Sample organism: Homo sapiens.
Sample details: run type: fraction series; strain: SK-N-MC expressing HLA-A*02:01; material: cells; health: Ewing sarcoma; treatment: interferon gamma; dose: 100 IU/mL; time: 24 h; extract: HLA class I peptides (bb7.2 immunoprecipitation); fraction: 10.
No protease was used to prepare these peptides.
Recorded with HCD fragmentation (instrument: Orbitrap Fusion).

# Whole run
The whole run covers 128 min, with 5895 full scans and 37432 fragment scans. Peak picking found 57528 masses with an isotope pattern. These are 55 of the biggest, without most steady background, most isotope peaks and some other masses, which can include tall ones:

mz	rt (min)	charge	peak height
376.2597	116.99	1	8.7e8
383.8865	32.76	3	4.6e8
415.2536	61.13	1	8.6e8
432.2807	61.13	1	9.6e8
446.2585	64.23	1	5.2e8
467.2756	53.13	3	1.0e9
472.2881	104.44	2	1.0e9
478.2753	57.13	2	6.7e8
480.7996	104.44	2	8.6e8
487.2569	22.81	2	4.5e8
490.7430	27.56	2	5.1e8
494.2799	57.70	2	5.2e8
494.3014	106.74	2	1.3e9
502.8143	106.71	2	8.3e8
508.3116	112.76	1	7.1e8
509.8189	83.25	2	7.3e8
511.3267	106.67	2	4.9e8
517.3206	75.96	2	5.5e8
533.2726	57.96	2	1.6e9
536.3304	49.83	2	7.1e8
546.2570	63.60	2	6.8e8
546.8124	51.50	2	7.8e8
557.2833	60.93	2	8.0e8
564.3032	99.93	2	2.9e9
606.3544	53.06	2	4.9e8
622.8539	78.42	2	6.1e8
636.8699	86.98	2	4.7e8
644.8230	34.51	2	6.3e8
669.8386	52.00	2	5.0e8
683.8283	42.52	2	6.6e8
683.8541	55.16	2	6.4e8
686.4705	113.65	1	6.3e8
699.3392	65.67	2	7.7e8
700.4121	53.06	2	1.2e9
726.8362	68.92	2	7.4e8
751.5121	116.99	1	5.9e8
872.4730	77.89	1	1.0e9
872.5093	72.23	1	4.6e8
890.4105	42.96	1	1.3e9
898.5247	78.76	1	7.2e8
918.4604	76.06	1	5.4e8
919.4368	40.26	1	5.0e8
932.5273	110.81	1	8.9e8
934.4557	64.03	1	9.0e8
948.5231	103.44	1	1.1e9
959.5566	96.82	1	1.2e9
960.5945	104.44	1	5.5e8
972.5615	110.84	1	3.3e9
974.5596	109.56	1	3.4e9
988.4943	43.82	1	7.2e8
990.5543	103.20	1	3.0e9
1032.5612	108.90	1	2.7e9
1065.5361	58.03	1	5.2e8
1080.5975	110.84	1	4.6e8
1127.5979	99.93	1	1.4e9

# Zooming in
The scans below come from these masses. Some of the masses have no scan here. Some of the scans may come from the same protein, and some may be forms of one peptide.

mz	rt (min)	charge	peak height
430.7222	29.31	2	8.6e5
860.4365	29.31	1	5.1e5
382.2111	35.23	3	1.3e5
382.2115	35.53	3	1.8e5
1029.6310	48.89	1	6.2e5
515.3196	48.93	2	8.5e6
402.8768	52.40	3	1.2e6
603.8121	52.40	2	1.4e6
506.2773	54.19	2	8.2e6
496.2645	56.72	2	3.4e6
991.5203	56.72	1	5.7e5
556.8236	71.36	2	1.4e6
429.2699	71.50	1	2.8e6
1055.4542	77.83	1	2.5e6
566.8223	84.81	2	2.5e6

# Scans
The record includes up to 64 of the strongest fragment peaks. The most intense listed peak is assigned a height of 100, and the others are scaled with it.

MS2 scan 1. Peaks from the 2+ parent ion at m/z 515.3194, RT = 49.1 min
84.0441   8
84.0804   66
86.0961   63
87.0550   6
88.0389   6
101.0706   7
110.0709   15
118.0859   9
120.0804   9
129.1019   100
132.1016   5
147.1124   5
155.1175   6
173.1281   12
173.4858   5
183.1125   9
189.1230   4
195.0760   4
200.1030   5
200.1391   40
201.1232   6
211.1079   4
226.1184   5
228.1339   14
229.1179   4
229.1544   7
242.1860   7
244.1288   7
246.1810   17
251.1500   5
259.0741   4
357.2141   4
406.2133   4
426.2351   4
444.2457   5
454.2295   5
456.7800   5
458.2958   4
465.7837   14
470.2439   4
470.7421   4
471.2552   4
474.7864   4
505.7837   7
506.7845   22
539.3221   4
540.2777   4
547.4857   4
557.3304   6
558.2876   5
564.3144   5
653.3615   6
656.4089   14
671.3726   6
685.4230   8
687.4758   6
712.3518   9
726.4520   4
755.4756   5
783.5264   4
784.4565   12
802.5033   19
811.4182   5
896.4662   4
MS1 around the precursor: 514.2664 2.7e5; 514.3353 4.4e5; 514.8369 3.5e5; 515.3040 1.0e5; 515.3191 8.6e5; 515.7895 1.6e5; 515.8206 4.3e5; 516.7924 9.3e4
ID: NLDKSILKV
Reliability: very strong
Competing matches: none
Source protein: ATP-dependent RNA helicase DHX29 (DHX29, Q7Z478)
Peak labels:
* 84.0804 = imm(K-NH3)
* 86.0961 = imm(L/I)
* 87.0550 = a1
* 88.0389 = imm(D)
* 118.0859 = y1
* 200.1391 = a2
* 211.1079 = b2-NH3
* 228.1339 = b2
* 229.1544 = y2-NH3
* 246.1810 = y2
* 357.2141 = int. LDK
* 444.2457 = int. LDKS
* 454.2295 = b4-NH3
* 456.7800 = b8 2+
* 458.2958 = y8 2+
* 471.2552 = b4
* 540.2777 = b5-H2O
* 558.2876 = b5
* 653.3615 = b6-H2O
* 671.3726 = b6
* 687.4758 = y6
* 784.4565 = b7
* 802.5033 = y7

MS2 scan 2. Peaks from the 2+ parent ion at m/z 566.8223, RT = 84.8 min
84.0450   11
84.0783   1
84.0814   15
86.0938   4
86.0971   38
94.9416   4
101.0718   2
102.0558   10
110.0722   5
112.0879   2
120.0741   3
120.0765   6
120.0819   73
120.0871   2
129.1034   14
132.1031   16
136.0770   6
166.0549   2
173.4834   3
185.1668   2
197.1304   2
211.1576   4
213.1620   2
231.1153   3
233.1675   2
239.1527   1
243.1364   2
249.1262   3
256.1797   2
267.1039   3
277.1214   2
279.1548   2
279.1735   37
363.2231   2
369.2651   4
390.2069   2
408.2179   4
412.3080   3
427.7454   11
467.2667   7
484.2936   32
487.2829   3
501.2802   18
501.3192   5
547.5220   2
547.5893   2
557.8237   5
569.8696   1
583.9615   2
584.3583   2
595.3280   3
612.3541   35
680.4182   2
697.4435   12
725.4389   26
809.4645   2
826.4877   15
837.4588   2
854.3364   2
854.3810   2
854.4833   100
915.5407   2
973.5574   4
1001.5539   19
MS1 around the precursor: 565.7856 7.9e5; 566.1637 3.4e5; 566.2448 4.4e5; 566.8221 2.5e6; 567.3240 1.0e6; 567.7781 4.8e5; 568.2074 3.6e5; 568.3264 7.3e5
ID: RVLDQIEFL
Reliability: very strong
Competing matches: none
Source protein: Antiviral innate immune response effector IFIT1 (IFIT1, P09914)
Peak labels:
* 84.0450 = imm(E-H2O)
* 86.0971 = imm(L/I)
* 101.0718 = imm(Q)
* 102.0558 = imm(E)
* 112.0879 = imm(R-NH3)
* 120.0819 = imm(F)
* 132.1031 = y1
* 185.1668 = int. VL-CO
* 213.1620 = int. VL
* 239.1527 = b2-NH3
* 243.1364 = int. IE
* 249.1262 = int. EF-CO
* 256.1797 = b2
* 277.1214 = int. EF
* 279.1735 = y2
* 363.2231 = b6 2+
* 369.2651 = b3
* 390.2069 = y3-H2O
* 408.2179 = y3
* 427.7454 = b7 2+
* 467.2667 = b4-NH3
* 484.2936 = b4
* 501.2802 = b8 2+
* 557.8237 = prec-H2O 2+
* 584.3583 = a5
* 595.3280 = b5-NH3
* 612.3541 = b5
* 697.4435 = a6
* 725.4389 = b6
* 826.4877 = a7
* 837.4588 = b7-NH3
* 854.4833 = b7
* 973.5574 = a8
* 1001.5539 = b8

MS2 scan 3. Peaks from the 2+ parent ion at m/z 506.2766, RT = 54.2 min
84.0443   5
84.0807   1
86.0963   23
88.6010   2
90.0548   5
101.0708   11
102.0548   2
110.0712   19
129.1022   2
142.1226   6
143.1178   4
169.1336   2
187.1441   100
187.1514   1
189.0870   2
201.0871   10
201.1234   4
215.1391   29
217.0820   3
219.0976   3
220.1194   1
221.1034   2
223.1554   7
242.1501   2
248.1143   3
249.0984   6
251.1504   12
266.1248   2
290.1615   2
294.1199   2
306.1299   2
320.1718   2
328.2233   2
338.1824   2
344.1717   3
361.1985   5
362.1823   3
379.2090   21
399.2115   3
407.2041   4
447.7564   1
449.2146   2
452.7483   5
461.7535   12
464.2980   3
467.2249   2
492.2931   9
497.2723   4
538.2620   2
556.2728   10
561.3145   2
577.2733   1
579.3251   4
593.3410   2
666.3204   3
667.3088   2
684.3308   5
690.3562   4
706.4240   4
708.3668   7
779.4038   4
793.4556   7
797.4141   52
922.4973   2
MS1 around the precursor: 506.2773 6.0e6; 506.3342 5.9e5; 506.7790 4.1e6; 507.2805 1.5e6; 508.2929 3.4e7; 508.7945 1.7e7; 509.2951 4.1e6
ID: TILQHLSEA
Reliability: very strong
Competing matches: none
Source protein: Pre-mRNA-processing-splicing factor 8 (PRPF8, Q6P2Q9)
Peak labels:
* 84.0443 = imm(E-H2O)
* 86.0963 = imm(L/I)
* 90.0548 = y1
* 101.0708 = imm(Q)
* 102.0548 = imm(E)
* 110.0712 = imm(H)
* 187.1441 = a2
* 189.0870 = int. SE-CO
* 201.0871 = y2-H2O
* 201.1234 = int. LS
* 215.1391 = b2
* 217.0820 = int. SE
* 219.0976 = y2
* 223.1554 = int. HL-CO
* 242.1501 = int. LQ
* 251.1504 = int. HL
* 266.1248 = int. QH
* 306.1299 = y3
* 320.1718 = int. HLS-H2O
* 328.2233 = b3
* 338.1824 = int. HLS
* 379.2090 = int. LQH
* 399.2115 = y7 2+
* 452.7483 = b8-H2O 2+
* 461.7535 = b8 2+
* 467.2249 = int. HLSE
* 492.2931 = int. ILQH
* 497.2723 = prec-H2O 2+
* 538.2620 = y5-H2O
* 556.2728 = y5
* 593.3410 = b5
* 666.3204 = y6-H2O
* 667.3088 = y6-NH3
* 684.3308 = y6
* 706.4240 = b6
* 779.4038 = y7-H2O
* 793.4556 = b7
* 797.4141 = y7
* 922.4973 = b8

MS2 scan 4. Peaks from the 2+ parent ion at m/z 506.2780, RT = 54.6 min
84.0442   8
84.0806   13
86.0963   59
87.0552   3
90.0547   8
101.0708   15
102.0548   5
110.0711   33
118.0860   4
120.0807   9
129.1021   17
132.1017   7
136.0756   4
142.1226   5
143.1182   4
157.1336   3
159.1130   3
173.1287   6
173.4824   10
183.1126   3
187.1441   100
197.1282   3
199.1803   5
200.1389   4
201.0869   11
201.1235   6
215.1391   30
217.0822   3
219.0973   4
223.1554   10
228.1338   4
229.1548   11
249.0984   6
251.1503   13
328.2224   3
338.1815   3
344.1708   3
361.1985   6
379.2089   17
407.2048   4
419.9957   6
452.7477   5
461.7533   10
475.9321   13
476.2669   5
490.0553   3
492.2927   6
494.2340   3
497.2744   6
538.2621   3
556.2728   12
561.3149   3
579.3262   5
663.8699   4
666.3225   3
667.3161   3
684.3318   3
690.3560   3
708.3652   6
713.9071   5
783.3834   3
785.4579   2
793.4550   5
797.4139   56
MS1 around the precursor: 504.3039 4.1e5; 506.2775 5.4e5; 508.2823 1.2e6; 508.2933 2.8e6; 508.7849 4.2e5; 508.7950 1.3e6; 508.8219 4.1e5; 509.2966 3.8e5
The same precursor as scan 3 and at about the same time. Recurring here: scan 3's b3, b7, b8 2+, y1, y2, y5, y6 and y7.
ID: TILQHLSEA
Reliability: very strong
Competing matches: none
Source protein: Pre-mRNA-processing-splicing factor 8 (PRPF8, Q6P2Q9)
Peak labels:
* 84.0442 = imm(E-H2O)
* 86.0963 = imm(L/I)
* 90.0547 = y1
* 101.0708 = imm(Q)
* 102.0548 = imm(E)
* 110.0711 = imm(H)
* 173.1287 = int. LS-CO
* 183.1126 = int. LS-H2O
* 187.1441 = a2
* 197.1282 = b2-H2O
* 201.0869 = y2-H2O
* 201.1235 = int. LS
* 215.1391 = b2
* 217.0822 = int. SE
* 219.0973 = y2
* 223.1554 = int. HL-CO
* 251.1503 = int. HL
* 328.2224 = b3
* 338.1815 = int. HLS
* 379.2089 = int. LQH
* 452.7477 = b8-H2O 2+
* 461.7533 = b8 2+
* 492.2927 = int. ILQH
* 497.2744 = prec-H2O 2+
* 538.2621 = y5-H2O
* 556.2728 = y5
* 666.3225 = y6-H2O
* 684.3318 = y6
* 793.4550 = b7
* 797.4139 = y7

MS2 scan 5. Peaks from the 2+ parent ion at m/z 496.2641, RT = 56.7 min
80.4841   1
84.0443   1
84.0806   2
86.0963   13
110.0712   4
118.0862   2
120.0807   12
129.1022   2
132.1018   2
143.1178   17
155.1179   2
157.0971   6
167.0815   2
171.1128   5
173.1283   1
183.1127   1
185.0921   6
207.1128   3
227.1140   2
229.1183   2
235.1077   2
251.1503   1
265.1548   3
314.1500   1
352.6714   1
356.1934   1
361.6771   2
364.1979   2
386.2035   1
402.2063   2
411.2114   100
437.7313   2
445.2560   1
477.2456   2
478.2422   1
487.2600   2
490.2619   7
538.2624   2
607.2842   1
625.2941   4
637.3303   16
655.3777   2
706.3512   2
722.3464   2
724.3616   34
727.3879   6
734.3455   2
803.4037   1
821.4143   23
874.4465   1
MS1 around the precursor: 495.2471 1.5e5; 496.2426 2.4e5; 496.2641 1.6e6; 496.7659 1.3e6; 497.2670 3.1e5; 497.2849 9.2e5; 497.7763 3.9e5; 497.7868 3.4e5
ID: GLPSFSREV
Reliability: very strong
Competing matches: none
Source protein: Alpha-ketoglutarate-dependent dioxygenase alkB homolog 4 (ALKBH4, Q9NXW9)
Peak labels:
* 84.0443 = imm(E-H2O)
* 86.0963 = imm(L/I)
* 118.0862 = y1
* 120.0807 = imm(F)
* 143.1178 = a2
* 157.0971 = int. PS-CO
* 167.0815 = int. PS-H2O
* 171.1128 = b2
* 185.0921 = int. PS
* 207.1128 = int. SF-CO
* 229.1183 = y2-H2O
* 235.1077 = int. SF
* 364.1979 = b7-H2O 2+
* 386.2035 = y3-NH3
* 402.2063 = y7-H2O 2+
* 411.2114 = y7 2+
* 478.2422 = int. SFSR
* 487.2600 = prec-H2O 2+
* 490.2619 = y4
* 637.3303 = y5
* 706.3512 = y6-H2O
* 724.3616 = y6
* 727.3879 = b7-H2O
* 803.4037 = y7-H2O
* 821.4143 = y7
* 874.4465 = b8

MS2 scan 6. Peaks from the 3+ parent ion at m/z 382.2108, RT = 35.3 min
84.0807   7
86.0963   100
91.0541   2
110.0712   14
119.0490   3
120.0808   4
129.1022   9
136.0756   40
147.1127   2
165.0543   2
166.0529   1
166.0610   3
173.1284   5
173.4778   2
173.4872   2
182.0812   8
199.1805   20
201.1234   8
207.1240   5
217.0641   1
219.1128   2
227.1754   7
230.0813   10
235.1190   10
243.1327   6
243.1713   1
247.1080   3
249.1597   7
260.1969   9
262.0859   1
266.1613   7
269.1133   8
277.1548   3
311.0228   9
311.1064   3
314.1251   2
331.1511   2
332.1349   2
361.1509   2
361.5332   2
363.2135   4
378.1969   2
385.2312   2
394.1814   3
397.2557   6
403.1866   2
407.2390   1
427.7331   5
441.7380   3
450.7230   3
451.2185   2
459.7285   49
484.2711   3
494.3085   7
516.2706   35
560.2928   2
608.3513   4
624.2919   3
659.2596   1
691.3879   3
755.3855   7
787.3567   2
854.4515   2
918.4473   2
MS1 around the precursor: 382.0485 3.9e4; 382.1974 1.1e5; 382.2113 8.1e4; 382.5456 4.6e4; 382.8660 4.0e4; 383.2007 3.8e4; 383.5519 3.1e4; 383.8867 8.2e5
ID: ILYM[Oxidation]NPHKI
Reliability: very strong
Competing matches: none
Source protein: ATP-dependent RNA helicase DHX29 (DHX29, Q7Z478)
Peak labels:
* 84.0807 = imm(K-NH3)
* 86.0963 = imm(L/I)
* 110.0712 = imm(H)
* 136.0756 = imm(Y)
* 199.1805 = a2
* 207.1240 = int. PH-CO
* 227.1754 = b2
* 235.1190 = int. PH
* 243.1713 = y2-NH3
* 249.1597 = int. LY-CO
* 260.1969 = y2
* 262.0859 = int. M[Oxidation]N
* 266.1613 = int. HK
* 277.1548 = int. LY
* 311.1064 = int. YM[Oxidation]
* 363.2135 = int. PHK
* 378.1969 = y6 2+
* 397.2557 = y3
* 451.2185 = y7-NH3 2+
* 459.7285 = y7 2+
* 484.2711 = y8-CH4SO 2+
* 494.3085 = y4
* 516.2706 = y8 2+
* 608.3513 = y5
* 691.3879 = y6-CH4SO
* 755.3855 = y6
* 854.4515 = y7-CH4SO
* 918.4473 = y7

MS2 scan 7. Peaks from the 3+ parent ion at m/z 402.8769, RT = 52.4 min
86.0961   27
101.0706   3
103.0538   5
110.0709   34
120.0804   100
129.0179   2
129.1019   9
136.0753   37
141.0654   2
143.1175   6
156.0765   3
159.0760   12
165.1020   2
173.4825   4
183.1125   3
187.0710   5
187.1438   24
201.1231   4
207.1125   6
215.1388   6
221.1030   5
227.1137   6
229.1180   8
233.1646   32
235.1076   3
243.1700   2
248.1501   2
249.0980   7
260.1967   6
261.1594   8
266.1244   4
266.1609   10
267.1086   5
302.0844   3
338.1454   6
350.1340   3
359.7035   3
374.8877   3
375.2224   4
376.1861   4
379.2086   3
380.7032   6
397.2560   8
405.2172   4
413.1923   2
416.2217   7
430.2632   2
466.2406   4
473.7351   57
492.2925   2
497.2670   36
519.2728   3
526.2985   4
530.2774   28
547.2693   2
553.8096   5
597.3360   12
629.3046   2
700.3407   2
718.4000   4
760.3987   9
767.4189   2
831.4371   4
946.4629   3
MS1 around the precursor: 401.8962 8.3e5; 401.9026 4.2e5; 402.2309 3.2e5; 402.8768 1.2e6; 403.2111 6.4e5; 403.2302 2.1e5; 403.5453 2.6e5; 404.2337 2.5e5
ID: FLDAYAEHKL
Reliability: very strong
Competing matches: none
Source protein: Lysosomal acid glucosylceramidase (GBA1, P04062)
Peak labels:
* 86.0961 = imm(L/I)
* 110.0709 = imm(H)
* 120.0804 = imm(F)
* 136.0753 = imm(Y)
* 159.0760 = int. DA-CO
* 187.0710 = int. DA
* 201.1231 = int. LD-CO
* 207.1125 = int. AY-CO
* 229.1180 = int. LD
* 233.1646 = a2
* 235.1076 = int. AY
* 243.1700 = y2-NH3
* 249.0980 = int. EH-H2O
* 260.1967 = y2
* 261.1594 = b2
* 266.1609 = int. HK
* 267.1086 = int. EH
* 338.1454 = int. AEH
* 350.1340 = int. DAY
* 376.1861 = b3
* 380.7032 = y6 2+
* 397.2560 = y3
* 416.2217 = y7 2+
* 466.2406 = int. AEHK
* 473.7351 = y8 2+
* 526.2985 = y4
* 530.2774 = y9 2+
* 597.3360 = y5
* 760.3987 = y6
* 831.4371 = y7
* 946.4629 = y8

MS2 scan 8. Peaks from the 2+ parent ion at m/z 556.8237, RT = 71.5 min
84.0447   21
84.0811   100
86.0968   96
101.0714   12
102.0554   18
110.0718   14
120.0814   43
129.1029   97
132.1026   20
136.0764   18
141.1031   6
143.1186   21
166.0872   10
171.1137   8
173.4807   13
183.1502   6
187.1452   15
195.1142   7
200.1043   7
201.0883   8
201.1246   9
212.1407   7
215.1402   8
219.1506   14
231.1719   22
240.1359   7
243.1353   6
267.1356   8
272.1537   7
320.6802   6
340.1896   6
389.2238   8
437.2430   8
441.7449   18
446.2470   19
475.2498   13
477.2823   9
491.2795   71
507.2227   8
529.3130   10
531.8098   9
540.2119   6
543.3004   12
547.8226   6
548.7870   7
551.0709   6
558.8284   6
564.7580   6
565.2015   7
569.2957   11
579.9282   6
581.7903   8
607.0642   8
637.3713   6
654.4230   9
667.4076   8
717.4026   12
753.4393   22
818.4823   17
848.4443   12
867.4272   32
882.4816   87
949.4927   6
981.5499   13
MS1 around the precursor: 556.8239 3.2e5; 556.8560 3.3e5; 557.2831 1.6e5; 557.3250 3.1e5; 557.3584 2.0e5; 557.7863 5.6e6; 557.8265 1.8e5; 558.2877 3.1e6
ID: KM[Oxidation]LGPPLEVL
Reliability: very strong
Competing matches: none
Source protein: Serine/threonine-protein kinase greatwall (MASTL, Q96GX5)
Peak labels:
* 84.0447 = imm(E-H2O)
* 84.0811 = imm(K-NH3)
* 86.0968 = imm(L/I)
* 102.0554 = imm(E)
* 132.1026 = y1
* 212.1407 = b2-CH4SO
* 231.1719 = y2
* 272.1537 = b5 2+
* 320.6802 = b6 2+
* 340.1896 = int. PLE
* 389.2238 = b3
* 437.2430 = int. PPLE
* 441.7449 = b8 2+
* 446.2470 = b4
* 491.2795 = b9 2+
* 543.3004 = b5
* 547.8226 = prec-H2O 2+
* 667.4076 = y6
* 753.4393 = b7
* 818.4823 = b8-CH4SO
* 882.4816 = b8
* 981.5499 = b9

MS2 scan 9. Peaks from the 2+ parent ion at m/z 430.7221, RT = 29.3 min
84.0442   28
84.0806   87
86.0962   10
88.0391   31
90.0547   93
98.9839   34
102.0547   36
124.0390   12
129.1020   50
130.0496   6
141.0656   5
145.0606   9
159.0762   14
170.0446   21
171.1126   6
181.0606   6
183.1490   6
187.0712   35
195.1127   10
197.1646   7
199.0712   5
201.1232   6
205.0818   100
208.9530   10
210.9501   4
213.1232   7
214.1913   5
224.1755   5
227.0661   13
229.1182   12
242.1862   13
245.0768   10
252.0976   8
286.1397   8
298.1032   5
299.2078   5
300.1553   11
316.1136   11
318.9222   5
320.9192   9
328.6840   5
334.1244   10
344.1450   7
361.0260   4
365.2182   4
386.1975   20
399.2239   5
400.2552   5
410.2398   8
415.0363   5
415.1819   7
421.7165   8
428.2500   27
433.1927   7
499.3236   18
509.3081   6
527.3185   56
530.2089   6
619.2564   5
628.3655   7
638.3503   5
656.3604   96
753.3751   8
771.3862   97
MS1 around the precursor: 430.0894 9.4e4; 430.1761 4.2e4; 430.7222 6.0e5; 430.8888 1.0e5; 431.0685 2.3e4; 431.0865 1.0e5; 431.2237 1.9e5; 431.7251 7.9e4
ID: KLGEVEDA
Reliability: very strong
Competing matches: none
Source protein: Rhomboid domain-containing protein 2 (RHBDD2, Q6NTF9)
Peak labels:
* 84.0442 = imm(E-H2O)
* 84.0806 = imm(K-NH3)
* 86.0962 = imm(L/I)
* 88.0391 = imm(D)
* 90.0547 = y1
* 102.0547 = imm(E)
* 171.1126 = int. LG
* 187.0712 = y2-H2O
* 201.1232 = int. EV-CO
* 205.0818 = y2
* 214.1913 = a2
* 224.1755 = b2-H2O
* 227.0661 = int. ED-H2O
* 229.1182 = int. EV
* 242.1862 = b2
* 245.0768 = int. ED
* 286.1397 = int. GEV
* 299.2078 = b3
* 300.1553 = int. LGE
* 316.1136 = y3-H2O
* 328.6840 = b6 2+
* 334.1244 = y3
* 344.1450 = int. VED
* 386.1975 = b7 2+
* 399.2239 = int. LGEV
* 400.2552 = a4
* 410.2398 = b4-H2O
* 415.1819 = y4-H2O
* 421.7165 = prec-H2O 2+
* 428.2500 = b4
* 433.1927 = y4
* 499.3236 = a5
* 509.3081 = b5-H2O
* 527.3185 = b5
* 619.2564 = y6
* 628.3655 = a6
* 638.3503 = b6-H2O
* 656.3604 = b6
* 753.3751 = b7-H2O
* 771.3862 = b7

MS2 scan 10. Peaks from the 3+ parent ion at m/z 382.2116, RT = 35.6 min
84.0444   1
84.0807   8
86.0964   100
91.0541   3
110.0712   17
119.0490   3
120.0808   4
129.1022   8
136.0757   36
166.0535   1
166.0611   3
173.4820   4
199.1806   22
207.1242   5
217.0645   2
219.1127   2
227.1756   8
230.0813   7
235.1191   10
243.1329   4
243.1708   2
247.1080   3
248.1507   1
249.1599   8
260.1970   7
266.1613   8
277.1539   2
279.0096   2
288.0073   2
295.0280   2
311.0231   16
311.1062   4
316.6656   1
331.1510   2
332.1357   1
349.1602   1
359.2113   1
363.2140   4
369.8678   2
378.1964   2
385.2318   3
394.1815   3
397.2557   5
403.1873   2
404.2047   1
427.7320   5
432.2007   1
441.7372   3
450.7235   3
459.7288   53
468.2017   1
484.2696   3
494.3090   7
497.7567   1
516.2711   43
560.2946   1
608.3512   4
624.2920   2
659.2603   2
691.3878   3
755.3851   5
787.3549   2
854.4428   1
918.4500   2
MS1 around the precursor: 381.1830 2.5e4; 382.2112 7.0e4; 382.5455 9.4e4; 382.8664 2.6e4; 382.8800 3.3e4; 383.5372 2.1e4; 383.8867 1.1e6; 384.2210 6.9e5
Same precursor as scan 6 and at about the same time. The peaks in common include scan 6's y3, y4, y5, y6, y6 2+, y7, y7 2+ and y8 2+.
ID: ILYM[Oxidation]NPHKI
Reliability: very strong
Competing matches: none
Source protein: ATP-dependent RNA helicase DHX29 (DHX29, Q7Z478)
Peak labels:
* 84.0807 = imm(K-NH3)
* 86.0964 = imm(L/I)
* 110.0712 = imm(H)
* 136.0757 = imm(Y)
* 199.1806 = a2
* 207.1242 = int. PH-CO
* 227.1756 = b2
* 235.1191 = int. PH
* 243.1708 = y2-NH3
* 249.1599 = int. LY-CO
* 260.1970 = y2
* 266.1613 = int. HK
* 277.1539 = int. LY
* 311.1062 = int. YM[Oxidation]
* 349.1602 = int. NPH
* 363.2140 = int. PHK
* 378.1964 = y6 2+
* 397.2557 = y3
* 427.7320 = y7-CH4SO 2+
* 459.7288 = y7 2+
* 484.2696 = y8-CH4SO 2+
* 494.3090 = y4
* 516.2711 = y8 2+
* 608.3512 = y5
* 691.3878 = y6-CH4SO
* 755.3851 = y6
* 918.4500 = y7

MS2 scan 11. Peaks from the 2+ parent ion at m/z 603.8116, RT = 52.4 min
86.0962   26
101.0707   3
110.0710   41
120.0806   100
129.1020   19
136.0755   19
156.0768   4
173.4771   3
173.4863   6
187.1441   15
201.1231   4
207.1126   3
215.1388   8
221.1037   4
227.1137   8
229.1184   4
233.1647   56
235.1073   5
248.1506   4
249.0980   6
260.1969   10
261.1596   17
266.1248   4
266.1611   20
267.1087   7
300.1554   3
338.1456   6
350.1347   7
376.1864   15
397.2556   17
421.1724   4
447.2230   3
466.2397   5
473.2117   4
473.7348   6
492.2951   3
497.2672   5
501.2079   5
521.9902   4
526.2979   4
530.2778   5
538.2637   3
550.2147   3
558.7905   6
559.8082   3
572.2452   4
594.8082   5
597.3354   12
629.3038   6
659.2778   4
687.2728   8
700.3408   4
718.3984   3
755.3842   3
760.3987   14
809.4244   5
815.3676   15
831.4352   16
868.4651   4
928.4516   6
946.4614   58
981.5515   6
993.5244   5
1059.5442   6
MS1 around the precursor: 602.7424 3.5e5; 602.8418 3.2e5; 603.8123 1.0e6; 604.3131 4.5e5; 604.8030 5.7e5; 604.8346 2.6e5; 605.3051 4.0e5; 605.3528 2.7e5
Same neutral mass as scan 7, at another charge and at about the same time. The peaks in common include scan 7's y3, y4, y5, y6, y7, y8, y8 2+ and y9 2+.
ID: FLDAYAEHKL
Reliability: very strong
Competing matches: none
Source protein: Lysosomal acid glucosylceramidase (GBA1, P04062)
Peak labels:
* 86.0962 = imm(L/I)
* 110.0710 = imm(H)
* 120.0806 = imm(F)
* 136.0755 = imm(Y)
* 201.1231 = int. LD-CO
* 207.1126 = int. AY-CO
* 229.1184 = int. LD
* 233.1647 = a2
* 235.1073 = int. AY
* 249.0980 = int. EH-H2O
* 260.1969 = y2
* 261.1596 = b2
* 266.1611 = int. HK
* 267.1087 = int. EH
* 300.1554 = int. LDA
* 338.1456 = int. AEH
* 350.1347 = int. DAY
* 376.1864 = b3
* 397.2556 = y3
* 421.1724 = int. DAYA
* 447.2230 = b4
* 466.2397 = int. AEHK
* 473.7348 = y8 2+
* 501.2079 = int. YAEH
* 526.2979 = y4
* 530.2778 = y9 2+
* 538.2637 = b9 2+
* 594.8082 = prec-H2O 2+
* 597.3354 = y5
* 760.3987 = y6
* 831.4352 = y7
* 928.4516 = y8-H2O
* 946.4614 = y8
* 1059.5442 = y9
Another precursor seems to contribute: TLFQHQIIHA, 2+, precursor 604.33. Ions: b2 215.1388, y2 227.1137, y6 718.3984, b6 755.3842, b7 868.4651, b8 981.5515, y8 993.5244

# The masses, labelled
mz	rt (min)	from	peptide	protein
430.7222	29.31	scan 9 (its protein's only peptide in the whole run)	KLGEVEDA	RHBDD2 (rests on one peptide)
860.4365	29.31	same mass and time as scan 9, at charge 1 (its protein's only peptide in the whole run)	KLGEVEDA	RHBDD2 (rests on one peptide)
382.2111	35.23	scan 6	ILYM[Oxidation]NPHKI	DHX29
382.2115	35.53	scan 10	ILYM[Oxidation]NPHKI	DHX29
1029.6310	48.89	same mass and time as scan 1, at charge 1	NLDKSILKV	DHX29
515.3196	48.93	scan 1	NLDKSILKV	DHX29
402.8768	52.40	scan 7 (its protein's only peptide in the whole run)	FLDAYAEHKL	GBA1 (rests on one peptide)
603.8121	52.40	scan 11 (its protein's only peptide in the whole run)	FLDAYAEHKL	GBA1 (rests on one peptide)
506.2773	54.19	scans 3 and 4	TILQHLSEA	PRPF8
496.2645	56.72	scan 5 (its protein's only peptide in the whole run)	GLPSFSREV	ALKBH4 (rests on one peptide)
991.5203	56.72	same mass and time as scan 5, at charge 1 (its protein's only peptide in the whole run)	GLPSFSREV	ALKBH4 (rests on one peptide)
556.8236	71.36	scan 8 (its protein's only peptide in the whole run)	KM[Oxidation]LGPPLEVL	MASTL (rests on one peptide)
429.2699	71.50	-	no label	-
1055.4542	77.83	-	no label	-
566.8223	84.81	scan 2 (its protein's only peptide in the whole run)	RVLDQIEFL	IFIT1 (rests on one peptide)

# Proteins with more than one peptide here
- Scans 1, 6 and 10: 2 peptides of ATP-dependent RNA helicase DHX29 (DHX29, Q7Z478). These scans cover residues 80-88 and 837-845 of its 1369 residues.